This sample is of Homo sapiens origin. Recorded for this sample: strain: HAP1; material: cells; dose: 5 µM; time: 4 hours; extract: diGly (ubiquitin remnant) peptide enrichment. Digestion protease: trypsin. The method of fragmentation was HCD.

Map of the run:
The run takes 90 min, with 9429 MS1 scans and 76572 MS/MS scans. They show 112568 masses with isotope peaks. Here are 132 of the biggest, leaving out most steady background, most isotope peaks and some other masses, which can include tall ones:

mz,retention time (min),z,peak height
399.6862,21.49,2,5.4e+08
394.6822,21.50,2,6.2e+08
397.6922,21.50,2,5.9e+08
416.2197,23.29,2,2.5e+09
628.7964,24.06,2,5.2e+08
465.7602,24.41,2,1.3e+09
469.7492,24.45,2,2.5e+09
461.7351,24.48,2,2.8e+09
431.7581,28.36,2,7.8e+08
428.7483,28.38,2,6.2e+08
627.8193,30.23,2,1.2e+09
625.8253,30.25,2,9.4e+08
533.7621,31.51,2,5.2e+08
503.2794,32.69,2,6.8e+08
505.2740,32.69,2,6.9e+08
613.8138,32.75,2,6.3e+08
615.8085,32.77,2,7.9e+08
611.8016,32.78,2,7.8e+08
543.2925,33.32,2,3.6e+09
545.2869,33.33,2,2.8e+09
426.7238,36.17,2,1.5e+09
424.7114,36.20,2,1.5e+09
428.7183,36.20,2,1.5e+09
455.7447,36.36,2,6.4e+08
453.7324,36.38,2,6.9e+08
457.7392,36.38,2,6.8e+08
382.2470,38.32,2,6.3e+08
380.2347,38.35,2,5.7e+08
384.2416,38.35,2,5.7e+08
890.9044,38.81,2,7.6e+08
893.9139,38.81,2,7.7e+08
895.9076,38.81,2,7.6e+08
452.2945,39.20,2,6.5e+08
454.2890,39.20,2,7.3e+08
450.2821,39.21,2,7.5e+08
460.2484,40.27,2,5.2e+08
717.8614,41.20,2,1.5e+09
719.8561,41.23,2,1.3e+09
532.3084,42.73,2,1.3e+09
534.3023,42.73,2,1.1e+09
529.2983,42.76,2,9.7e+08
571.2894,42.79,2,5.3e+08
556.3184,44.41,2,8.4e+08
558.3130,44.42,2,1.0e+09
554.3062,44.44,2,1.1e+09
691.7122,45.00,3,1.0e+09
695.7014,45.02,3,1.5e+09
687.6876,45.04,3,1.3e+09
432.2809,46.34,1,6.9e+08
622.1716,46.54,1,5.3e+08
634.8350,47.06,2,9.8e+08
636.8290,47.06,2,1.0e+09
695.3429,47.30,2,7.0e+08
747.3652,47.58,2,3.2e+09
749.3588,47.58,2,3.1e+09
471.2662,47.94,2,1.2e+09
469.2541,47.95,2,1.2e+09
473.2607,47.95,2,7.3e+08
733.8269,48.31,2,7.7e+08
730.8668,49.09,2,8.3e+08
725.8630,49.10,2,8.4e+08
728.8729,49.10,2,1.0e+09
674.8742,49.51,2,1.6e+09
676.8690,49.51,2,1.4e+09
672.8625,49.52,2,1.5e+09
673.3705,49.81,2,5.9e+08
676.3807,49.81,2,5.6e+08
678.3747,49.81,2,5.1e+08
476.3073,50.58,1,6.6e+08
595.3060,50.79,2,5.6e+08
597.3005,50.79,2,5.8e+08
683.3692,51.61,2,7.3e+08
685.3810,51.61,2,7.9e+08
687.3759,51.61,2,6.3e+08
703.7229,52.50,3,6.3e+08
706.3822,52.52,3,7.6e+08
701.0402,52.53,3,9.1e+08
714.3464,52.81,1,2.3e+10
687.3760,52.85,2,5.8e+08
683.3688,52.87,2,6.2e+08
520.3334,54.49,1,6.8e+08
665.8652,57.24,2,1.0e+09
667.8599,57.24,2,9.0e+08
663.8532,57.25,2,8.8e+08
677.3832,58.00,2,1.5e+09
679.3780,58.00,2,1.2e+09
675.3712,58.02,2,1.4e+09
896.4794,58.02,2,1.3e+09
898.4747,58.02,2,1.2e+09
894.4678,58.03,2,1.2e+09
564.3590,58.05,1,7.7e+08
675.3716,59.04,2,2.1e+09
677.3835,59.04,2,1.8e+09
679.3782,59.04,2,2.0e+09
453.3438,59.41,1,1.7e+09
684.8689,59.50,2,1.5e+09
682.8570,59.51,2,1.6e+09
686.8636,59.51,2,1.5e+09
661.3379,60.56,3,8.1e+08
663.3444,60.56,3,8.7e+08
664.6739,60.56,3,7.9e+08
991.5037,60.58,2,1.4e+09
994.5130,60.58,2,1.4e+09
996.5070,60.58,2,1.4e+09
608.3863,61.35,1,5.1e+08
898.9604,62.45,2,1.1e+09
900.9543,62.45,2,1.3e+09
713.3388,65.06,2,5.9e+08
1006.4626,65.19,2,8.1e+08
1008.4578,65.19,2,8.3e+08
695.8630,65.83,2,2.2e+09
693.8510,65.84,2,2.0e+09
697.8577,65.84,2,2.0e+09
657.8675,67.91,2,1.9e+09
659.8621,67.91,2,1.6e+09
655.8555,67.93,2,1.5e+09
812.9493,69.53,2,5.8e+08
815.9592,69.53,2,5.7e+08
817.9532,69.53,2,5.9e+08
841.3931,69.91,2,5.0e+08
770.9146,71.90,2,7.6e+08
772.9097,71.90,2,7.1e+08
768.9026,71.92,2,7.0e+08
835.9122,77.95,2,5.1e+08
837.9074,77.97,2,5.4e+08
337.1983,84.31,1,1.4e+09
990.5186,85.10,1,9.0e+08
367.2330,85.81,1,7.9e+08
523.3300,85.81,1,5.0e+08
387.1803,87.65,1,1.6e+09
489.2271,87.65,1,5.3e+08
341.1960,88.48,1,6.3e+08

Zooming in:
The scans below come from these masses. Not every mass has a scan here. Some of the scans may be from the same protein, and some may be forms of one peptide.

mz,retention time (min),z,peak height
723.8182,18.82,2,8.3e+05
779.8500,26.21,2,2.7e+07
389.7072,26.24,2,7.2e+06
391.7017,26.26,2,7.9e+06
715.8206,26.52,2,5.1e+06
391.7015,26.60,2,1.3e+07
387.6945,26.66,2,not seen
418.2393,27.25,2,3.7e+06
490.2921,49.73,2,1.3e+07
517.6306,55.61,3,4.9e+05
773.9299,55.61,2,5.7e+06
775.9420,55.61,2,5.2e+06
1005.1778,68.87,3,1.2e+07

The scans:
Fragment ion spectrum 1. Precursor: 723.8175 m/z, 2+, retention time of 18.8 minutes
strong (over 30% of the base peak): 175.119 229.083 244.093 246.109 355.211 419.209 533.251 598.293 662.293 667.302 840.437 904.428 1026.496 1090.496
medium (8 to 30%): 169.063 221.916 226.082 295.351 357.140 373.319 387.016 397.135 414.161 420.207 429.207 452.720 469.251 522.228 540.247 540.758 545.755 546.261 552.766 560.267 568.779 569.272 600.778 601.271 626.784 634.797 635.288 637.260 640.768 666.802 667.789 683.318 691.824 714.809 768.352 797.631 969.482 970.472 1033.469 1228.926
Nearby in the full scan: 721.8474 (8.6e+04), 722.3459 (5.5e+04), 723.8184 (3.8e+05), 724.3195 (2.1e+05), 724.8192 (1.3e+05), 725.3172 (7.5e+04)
Fragment annotation: 175.119 -> y1 | 229.083 -> b2 | 244.093 -> int. DQ | 355.211 -> y3-CH4SO | 357.140 -> b3 | 397.135 -> b4-NH3 | 414.161 -> b4 | 419.209 -> y3 | 429.207 -> int. GEK(gg) | 452.720 -> y6^2 | 469.251 -> y4-CH4SO | 533.251 -> y4 | 545.755 -> y8^2 | 546.261 -> y8^2+i | 598.293 -> y5-CH4SO | 600.778 -> y9-H2O^2 | 601.271 -> y9-NH3^2 | 662.293 -> y5 | 667.302 -> y10^2 | 691.824 -> parent-CH4SO^2 | 714.809 -> parent-H2O^2 | 840.437 -> y6-CH4SO | 904.428 -> y6 | 969.482 -> y7-CH4SO | 1026.496 -> y8-CH4SO | 1033.469 -> y7 | 1090.496 -> y8
Call: (ac)-ADQGEK(gg)ENPM(ox)R
Estimated confidence: 0.99
Source protein: a variant or close relative of Large ribosomal subunit protein uL5 (RPL11, P62913)

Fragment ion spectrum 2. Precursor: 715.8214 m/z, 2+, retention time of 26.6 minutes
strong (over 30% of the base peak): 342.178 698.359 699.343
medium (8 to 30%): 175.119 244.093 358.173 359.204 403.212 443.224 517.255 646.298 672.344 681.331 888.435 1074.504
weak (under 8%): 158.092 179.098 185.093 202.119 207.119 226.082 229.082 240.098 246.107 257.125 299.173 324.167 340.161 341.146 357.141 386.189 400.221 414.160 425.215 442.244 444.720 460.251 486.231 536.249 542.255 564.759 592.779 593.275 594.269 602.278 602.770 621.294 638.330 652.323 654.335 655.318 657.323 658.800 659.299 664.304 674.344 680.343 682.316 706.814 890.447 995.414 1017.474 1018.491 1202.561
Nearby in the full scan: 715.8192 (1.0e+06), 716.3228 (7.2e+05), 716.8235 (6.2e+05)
Relative to scan 1, the neutral mass is about 15.99 Da lighter. The peaks in common include scan 1's b2, b3, b4 and y1. Shifted by that mass, divided by the ion's charge: scan 1's y3 to 403.212, y4 to 517.255, y5 to 646.298, y6 to 888.435, y6^2 to 444.720.
Fragment annotation: 158.092 -> y1-NH3 | 175.119 -> y1 | 229.082 -> b2 | 341.146 -> int. ENP | 357.141 -> b3 | 386.189 -> y3-NH3 | 403.212 -> y3 | 414.160 -> b4 | 444.720 -> y6^2 | 486.231 -> int. K(gg)EN | 517.255 -> y4 | 592.779 -> y9-H2O^2 | 593.275 -> y9-NH3^2 | 646.298 -> y5 | 659.299 -> y10^2 | 706.814 -> parent-H2O^2 | 888.435 -> y6 | 1017.474 -> y7 | 1074.504 -> y8 | 1202.561 -> y9
Call: (ac)-ADQGEK(gg)ENPMR
Estimated confidence: 0.99
Source protein: a variant or close relative of Large ribosomal subunit protein uL5 (RPL11, P62913)

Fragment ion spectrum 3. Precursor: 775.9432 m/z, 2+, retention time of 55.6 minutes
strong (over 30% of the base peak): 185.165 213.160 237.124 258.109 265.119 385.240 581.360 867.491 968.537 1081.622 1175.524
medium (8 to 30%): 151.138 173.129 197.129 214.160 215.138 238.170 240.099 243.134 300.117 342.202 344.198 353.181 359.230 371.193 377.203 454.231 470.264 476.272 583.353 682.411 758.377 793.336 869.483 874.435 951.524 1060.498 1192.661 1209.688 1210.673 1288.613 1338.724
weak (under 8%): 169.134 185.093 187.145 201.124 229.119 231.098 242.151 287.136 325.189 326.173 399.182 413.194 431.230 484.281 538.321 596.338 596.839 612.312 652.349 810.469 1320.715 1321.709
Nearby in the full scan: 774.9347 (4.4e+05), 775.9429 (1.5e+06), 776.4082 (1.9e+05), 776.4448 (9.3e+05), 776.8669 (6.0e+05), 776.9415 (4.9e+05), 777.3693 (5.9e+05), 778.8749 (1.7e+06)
Fragment annotation: 151.138 -> y1 | 169.134 -> int. PV-CO | 185.165 -> a2 | 187.145 -> int. LT-CO | 197.129 -> int. PV | 213.160 -> b2 | 215.138 -> int. LT | 238.170 -> y2 | 240.099 -> int. EQ-H2O | 242.151 -> int. QL | 243.134 -> int. LE | 258.109 -> int. EQ | 287.136 -> int. TGQ | 342.202 -> b3 | 344.198 -> int. PVF | 353.181 -> int. LEQ-H2O | 371.193 -> int. LEQ | 385.240 -> y3 | 431.230 -> int. PVFS | 470.264 -> b4 | 484.281 -> int. LEQL | 581.360 -> y5 | 583.353 -> b5 | 596.338 -> y11-H2O^2 | 596.839 -> y11-NH3^2 | 682.411 -> y6 | 810.469 -> y7 | 867.491 -> y8 | 869.483 -> b8 | 951.524 -> y9-NH3 | 968.537 -> y9 | 1081.622 -> y10 | 1192.661 -> y11-NH3 | 1209.688 -> y11 | 1320.715 -> y12-H2O | 1321.709 -> y12-NH3 | 1338.724 -> y12
Call: VLEQLTGQTPVFSK(+4)
Estimated confidence: 0.99
Source protein: Large ribosomal subunit protein uL5 (RPL11, P62913)

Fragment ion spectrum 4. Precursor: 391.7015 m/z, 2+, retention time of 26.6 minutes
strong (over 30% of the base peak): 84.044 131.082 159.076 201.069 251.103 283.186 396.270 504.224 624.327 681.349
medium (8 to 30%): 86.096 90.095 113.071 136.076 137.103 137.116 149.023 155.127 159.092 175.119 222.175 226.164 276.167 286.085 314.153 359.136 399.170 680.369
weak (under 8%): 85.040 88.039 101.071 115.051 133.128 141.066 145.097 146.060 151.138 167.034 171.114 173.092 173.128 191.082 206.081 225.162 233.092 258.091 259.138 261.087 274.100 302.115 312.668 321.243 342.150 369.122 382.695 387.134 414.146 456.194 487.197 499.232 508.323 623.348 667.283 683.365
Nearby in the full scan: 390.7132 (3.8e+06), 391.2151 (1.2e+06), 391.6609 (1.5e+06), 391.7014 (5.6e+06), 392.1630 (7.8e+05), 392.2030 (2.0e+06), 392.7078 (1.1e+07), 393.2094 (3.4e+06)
Fragment annotation: 86.096 -> imm. L/I | 131.082 -> a2 | 137.116 -> y1-H2O | 141.066 -> b2-H2O | 155.127 -> y1 | 159.076 -> b2 | 171.114 -> int. IG | 226.164 -> y2 | 258.091 -> int. GC[+125.0477]-CO | 283.186 -> y3 | 286.085 -> int. GC[+125.0477] | 312.668 -> y5^2 | 314.153 -> int. C[+125.0477]I-CO | 342.150 -> int. C[+125.0477]I | 359.136 -> a3 | 369.122 -> b3-H2O | 382.695 -> parent-H2O^2 | 387.134 -> b3 | 396.270 -> y4 | 399.170 -> int. GC[+125.0477]I | 456.194 -> int. GC[+125.0477]IG | 624.327 -> y5 | 681.349 -> y6
Call: TGC[+125.0477]IGAK[+8.0142]
Estimated confidence: 0.90
Source protein: Large ribosomal subunit protein uL5 (RPL11, P62913)

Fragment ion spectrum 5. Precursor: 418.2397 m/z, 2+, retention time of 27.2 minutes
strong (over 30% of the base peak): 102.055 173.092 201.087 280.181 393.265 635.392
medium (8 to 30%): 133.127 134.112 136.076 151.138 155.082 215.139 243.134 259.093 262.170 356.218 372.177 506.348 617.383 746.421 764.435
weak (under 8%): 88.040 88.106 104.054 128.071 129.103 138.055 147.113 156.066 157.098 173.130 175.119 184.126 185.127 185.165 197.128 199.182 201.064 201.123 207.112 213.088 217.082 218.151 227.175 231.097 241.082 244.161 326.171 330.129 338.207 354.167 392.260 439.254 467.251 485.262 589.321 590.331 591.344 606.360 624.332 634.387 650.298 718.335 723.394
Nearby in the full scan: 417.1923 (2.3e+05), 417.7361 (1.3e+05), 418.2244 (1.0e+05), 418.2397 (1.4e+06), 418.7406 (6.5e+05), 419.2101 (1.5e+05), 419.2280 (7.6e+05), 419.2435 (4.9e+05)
Fragment annotation: 102.055 -> imm. E | 133.127 -> y1-H2O | 134.112 -> y1-NH3 | 151.138 -> y1 | 173.092 -> a2 | 199.182 -> int. IL-CO | 201.087 -> b2 | 215.139 -> int. EI-CO | 227.175 -> int. IL | 231.097 -> int. EE-CO | 241.082 -> int. EE-H2O | 243.134 -> int. EI | 259.093 -> int. EE | 262.170 -> y2-H2O | 280.181 -> y2 | 330.129 -> b3 | 338.207 -> int. EIL-H2O | 354.167 -> int. EEI-H2O | 356.218 -> int. EIL | 372.177 -> int. EEI | 393.265 -> y3 | 485.262 -> int. EEIL | 506.348 -> y4 | 617.383 -> y5-H2O | 635.392 -> y5 | 746.421 -> y6-H2O | 764.435 -> y6
Call: AEEILEK(+4)
Estimated confidence: 0.99
Source protein: Large ribosomal subunit protein uL5 (RPL11, P62913) (or a close relative)

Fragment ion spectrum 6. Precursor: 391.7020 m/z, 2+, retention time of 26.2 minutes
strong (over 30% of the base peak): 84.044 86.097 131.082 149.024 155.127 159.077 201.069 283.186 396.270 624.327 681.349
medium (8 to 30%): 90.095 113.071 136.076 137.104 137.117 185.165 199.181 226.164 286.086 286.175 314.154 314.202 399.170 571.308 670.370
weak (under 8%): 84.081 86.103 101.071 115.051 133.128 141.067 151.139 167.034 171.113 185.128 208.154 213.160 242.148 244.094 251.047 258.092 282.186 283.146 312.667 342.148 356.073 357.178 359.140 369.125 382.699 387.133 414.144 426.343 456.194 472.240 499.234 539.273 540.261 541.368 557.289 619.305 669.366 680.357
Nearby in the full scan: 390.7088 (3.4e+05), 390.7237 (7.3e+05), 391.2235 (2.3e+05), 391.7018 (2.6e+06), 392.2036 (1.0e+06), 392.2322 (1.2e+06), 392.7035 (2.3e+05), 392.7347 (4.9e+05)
Same precursor as scan 4 and at about the same time. The peaks in common include scan 4's b3, y1, y2, y3, y4, y5, y5^2 and y6.
Fragment annotation: 86.097 -> imm. L/I | 131.082 -> a2 | 137.117 -> y1-H2O | 141.067 -> b2-H2O | 155.127 -> y1 | 159.077 -> b2 | 171.113 -> int. IG | 208.154 -> y2-H2O | 226.164 -> y2 | 242.148 -> int. IGA | 258.092 -> int. GC[+125.0477]-CO | 283.186 -> y3 | 286.086 -> int. GC[+125.0477] | 312.667 -> y5^2 | 314.154 -> int. C[+125.0477]I-CO | 342.148 -> int. C[+125.0477]I | 359.140 -> a3 | 369.125 -> b3-H2O | 382.699 -> parent-H2O^2 | 387.133 -> b3 | 396.270 -> y4 | 399.170 -> int. GC[+125.0477]I | 456.194 -> int. GC[+125.0477]IG | 624.327 -> y5 | 681.349 -> y6
Call: TGC[+125.0477]IGAK[+8.0142]
Estimated confidence: 0.90
Source protein: Large ribosomal subunit protein uL5 (RPL11, P62913)

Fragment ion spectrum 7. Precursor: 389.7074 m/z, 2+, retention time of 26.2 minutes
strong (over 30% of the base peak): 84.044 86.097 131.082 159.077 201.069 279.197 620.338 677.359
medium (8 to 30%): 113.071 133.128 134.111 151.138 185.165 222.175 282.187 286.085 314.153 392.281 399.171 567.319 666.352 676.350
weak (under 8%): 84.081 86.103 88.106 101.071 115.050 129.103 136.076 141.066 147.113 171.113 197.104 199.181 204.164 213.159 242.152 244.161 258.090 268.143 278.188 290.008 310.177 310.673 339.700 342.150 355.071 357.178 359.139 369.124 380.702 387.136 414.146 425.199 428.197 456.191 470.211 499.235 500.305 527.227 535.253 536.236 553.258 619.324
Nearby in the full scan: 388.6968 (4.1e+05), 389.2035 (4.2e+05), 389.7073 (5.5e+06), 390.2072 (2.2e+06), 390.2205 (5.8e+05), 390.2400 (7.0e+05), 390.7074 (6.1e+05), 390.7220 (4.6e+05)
Against scan 4, this peptide measures about 3.99 Da lighter. The peaks in common include that scan's b2 and b3. Moved by the same mass: that scan's y1 to 151.138, y2 to 222.175, y3 to 279.197, y4 to 392.281, y5 to 620.338.
Fragment annotation: 86.097 -> imm. L/I | 131.082 -> a2 | 133.128 -> y1-H2O | 134.111 -> y1-NH3 | 141.066 -> b2-H2O | 151.138 -> y1 | 159.077 -> b2 | 171.113 -> int. IG | 204.164 -> y2-H2O | 222.175 -> y2 | 242.152 -> int. IGA | 258.090 -> int. GC[+125.0477]-CO | 279.197 -> y3 | 286.085 -> int. GC[+125.0477] | 310.673 -> y5^2 | 314.153 -> int. C[+125.0477]I-CO | 342.150 -> int. C[+125.0477]I | 359.139 -> a3 | 369.124 -> b3-H2O | 380.702 -> parent-H2O^2 | 387.136 -> b3 | 392.281 -> y4 | 399.171 -> int. GC[+125.0477]I | 456.191 -> int. GC[+125.0477]IG | 470.211 -> int. C[+125.0477]IGA | 620.338 -> y5 | 677.359 -> y6
Call: TGC[+125.0477]IGAK[+4.0251]
Estimated confidence: 0.90
Source protein: Large ribosomal subunit protein uL5 (RPL11, P62913)

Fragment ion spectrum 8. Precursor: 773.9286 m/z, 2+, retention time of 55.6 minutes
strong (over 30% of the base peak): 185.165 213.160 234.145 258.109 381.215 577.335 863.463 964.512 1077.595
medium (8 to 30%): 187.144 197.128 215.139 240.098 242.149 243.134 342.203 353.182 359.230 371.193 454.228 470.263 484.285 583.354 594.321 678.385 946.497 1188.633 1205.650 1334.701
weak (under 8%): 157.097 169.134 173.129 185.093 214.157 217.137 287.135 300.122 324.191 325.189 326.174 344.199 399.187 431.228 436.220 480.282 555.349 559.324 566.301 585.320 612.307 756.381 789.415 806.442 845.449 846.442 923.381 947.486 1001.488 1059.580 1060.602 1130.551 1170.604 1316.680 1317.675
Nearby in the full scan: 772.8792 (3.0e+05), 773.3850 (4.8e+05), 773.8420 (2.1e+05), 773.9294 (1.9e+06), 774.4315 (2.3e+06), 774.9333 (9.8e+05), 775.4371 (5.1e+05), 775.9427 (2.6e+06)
Compared with scan 3, this peptide measures about 4.03 Da lighter. Recurring here: scan 3's b2, b3 and b4. Moved by the same mass: scan 3's y2 to 234.145, y3 to 381.215, y5 to 577.335, y6 to 678.385, y7 to 806.442.
Fragment annotation: 169.134 -> int. PV-CO | 185.165 -> a2 | 187.144 -> int. LT-CO | 197.128 -> int. PV | 213.160 -> b2 | 214.157 -> int. QL-CO | 215.139 -> int. LT | 234.145 -> y2 | 240.098 -> int. EQ-H2O | 242.149 -> int. QL | 243.134 -> int. LE | 258.109 -> int. EQ | 287.135 -> int. TGQ | 324.191 -> b3-H2O | 342.203 -> b3 | 344.199 -> int. PVF | 353.182 -> int. LEQ-H2O | 371.193 -> int. LEQ | 381.215 -> y3 | 431.228 -> int. PVFS | 470.263 -> b4 | 480.282 -> y4 | 559.324 -> y5-H2O | 577.335 -> y5 | 594.321 -> y11-H2O^2 | 678.385 -> y6 | 789.415 -> y7-NH3 | 806.442 -> y7 | 845.449 -> y8-H2O | 846.442 -> y8-NH3 | 863.463 -> y8 | 946.497 -> y9-H2O | 947.486 -> y9-NH3 | 964.512 -> y9 | 1059.580 -> y10-H2O | 1077.595 -> y10 | 1188.633 -> y11-NH3 | 1205.650 -> y11 | 1316.680 -> y12-H2O | 1317.675 -> y12-NH3 | 1334.701 -> y12
Call: VLEQLTGQTPVFSK
Estimated confidence: 0.99
Source protein: Large ribosomal subunit protein uL5 (RPL11, P62913)

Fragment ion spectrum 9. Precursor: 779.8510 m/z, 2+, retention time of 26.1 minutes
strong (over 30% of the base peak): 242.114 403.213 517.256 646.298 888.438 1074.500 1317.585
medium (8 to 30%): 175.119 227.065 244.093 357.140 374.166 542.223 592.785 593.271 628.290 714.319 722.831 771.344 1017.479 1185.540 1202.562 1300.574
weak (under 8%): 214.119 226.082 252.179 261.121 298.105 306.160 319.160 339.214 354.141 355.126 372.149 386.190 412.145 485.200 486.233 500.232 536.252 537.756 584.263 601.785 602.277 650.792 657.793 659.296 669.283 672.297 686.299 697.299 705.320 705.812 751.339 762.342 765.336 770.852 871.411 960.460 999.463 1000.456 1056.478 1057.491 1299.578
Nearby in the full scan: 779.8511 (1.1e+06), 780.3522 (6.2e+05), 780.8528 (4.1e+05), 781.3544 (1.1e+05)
Fragment annotation: 175.119 -> y1 | 214.119 -> a2 | 242.114 -> b2 | 244.093 -> int. QD | 306.160 -> y2 | 357.140 -> b3 | 372.149 -> int. QDQ | 386.190 -> y3-NH3 | 403.213 -> y3 | 485.200 -> b4 | 486.233 -> int. K(gg)EN | 500.232 -> y4-NH3 | 517.256 -> y4 | 537.756 -> y8^2 | 542.223 -> b5 | 593.271 -> y9-NH3^2 | 601.785 -> y9^2 | 628.290 -> y5-H2O | 646.298 -> y5 | 659.296 -> y10^2 | 714.319 -> y11-H2O^2 | 770.852 -> parent-H2O^2 | 771.344 -> parent-NH3^2 | 871.411 -> y6-NH3 | 888.438 -> y6 | 999.463 -> y7-H2O | 1000.456 -> y7-NH3 | 1017.479 -> y7 | 1074.500 -> y8 | 1185.540 -> y9-NH3 | 1202.562 -> y9 | 1299.578 -> y10-H2O | 1317.585 -> y10
Call: (ac)-AQDQGEK(gg)ENPMR
Estimated confidence: 0.99
Source protein: Large ribosomal subunit protein uL5 (RPL11, P62913)

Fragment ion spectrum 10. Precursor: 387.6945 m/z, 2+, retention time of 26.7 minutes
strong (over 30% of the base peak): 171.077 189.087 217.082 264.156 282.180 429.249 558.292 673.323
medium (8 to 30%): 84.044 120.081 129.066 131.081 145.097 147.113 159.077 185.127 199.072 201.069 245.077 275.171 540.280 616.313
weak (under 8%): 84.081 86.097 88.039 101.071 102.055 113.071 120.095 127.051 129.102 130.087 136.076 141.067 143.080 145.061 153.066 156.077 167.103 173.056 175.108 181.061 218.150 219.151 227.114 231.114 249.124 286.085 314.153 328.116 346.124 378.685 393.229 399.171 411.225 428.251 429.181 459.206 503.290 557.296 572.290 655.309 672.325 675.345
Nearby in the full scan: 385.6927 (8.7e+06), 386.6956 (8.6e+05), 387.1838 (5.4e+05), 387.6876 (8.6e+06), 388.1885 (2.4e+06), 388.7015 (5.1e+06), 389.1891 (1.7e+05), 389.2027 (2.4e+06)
Against scan 7, the neutral mass is about 4.03 Da lighter. The peaks in common include that scan's b2. Shifted by that mass: scan 7's y1 to 147.113, y2 to 218.150, y3 to 275.171, y5 to 616.313.
Fragment annotation: 84.081 -> imm. K-NH3 | 86.097 -> imm. L/I | 129.102 -> y1-H2O | 130.087 -> y1-NH3 | 131.081 -> a2 | 141.067 -> b2-H2O | 147.113 -> y1 | 159.077 -> b2 | 218.150 -> y2 | 275.171 -> y3 | 399.171 -> int. GC[+125.0477]I | 616.313 -> y5
Call: TGC[+125.0477]IGAK
Estimated confidence: 0.90
Source protein: Large ribosomal subunit protein uL5 (RPL11, P62913)

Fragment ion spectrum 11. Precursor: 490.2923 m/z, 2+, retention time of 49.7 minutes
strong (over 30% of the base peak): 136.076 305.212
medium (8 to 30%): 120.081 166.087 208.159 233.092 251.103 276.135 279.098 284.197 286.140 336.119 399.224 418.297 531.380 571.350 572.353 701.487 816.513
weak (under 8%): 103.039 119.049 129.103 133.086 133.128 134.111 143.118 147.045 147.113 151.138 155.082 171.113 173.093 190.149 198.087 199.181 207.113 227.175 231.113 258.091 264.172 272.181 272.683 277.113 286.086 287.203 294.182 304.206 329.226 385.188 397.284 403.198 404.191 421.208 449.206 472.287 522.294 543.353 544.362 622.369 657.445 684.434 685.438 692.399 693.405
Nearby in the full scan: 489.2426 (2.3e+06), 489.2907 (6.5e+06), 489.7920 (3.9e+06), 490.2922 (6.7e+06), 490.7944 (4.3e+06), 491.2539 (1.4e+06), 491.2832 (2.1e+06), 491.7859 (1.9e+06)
Fragment annotation: 133.128 -> y1-H2O | 134.111 -> y1-NH3 | 136.076 -> imm. Y | 143.118 -> int. GI-CO | 151.138 -> y1 | 155.082 -> int. PG | 171.113 -> int. GI | 190.149 -> y2-H2O | 199.181 -> int. II-CO | 208.159 -> y2 | 227.175 -> int. II | 251.103 -> a2 | 279.098 -> b2 | 284.197 -> int. GII | 286.140 -> int. DGI | 287.203 -> y3-H2O | 305.212 -> y3 | 336.119 -> b3 | 397.284 -> int. GIIL | 399.224 -> int. DGII | 418.297 -> y4 | 421.208 -> a4 | 449.206 -> b4 | 531.380 -> y5 | 701.487 -> y7 | 816.513 -> y8
Call: YDGIILPGK(+4)
Estimated confidence: 0.99
Source protein: Large ribosomal subunit protein uL5 (RPL11, P62913)

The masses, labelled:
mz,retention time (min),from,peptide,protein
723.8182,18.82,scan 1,(ac)-ADQGEK(gg)ENPM(ox)R,a variant or close relative of RPL11
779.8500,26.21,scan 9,(ac)-AQDQGEK(gg)ENPMR,RPL11
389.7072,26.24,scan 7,TGC[+125.0477]IGAK[+4.0251],RPL11
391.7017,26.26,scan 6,TGC[+125.0477]IGAK[+8.0142],RPL11
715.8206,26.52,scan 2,(ac)-ADQGEK(gg)ENPMR,a variant or close relative of RPL11
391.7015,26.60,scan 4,TGC[+125.0477]IGAK[+8.0142],RPL11
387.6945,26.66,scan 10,TGC[+125.0477]IGAK,RPL11
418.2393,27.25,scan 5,AEEILEK(+4),RPL11 (or a close relative)
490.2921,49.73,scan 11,YDGIILPGK(+4),RPL11
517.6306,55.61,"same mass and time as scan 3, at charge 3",VLEQLTGQTPVFSK(+4),RPL11
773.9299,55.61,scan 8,VLEQLTGQTPVFSK,RPL11
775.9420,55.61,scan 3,VLEQLTGQTPVFSK(+4),RPL11
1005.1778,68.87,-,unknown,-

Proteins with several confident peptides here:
- Scans 1, 2, 3, 4, 5, 6, 7, 8, 9, 10 and 11: 6 peptides of Large ribosomal subunit protein uL5 (RPL11, P62913) or of its close relatives.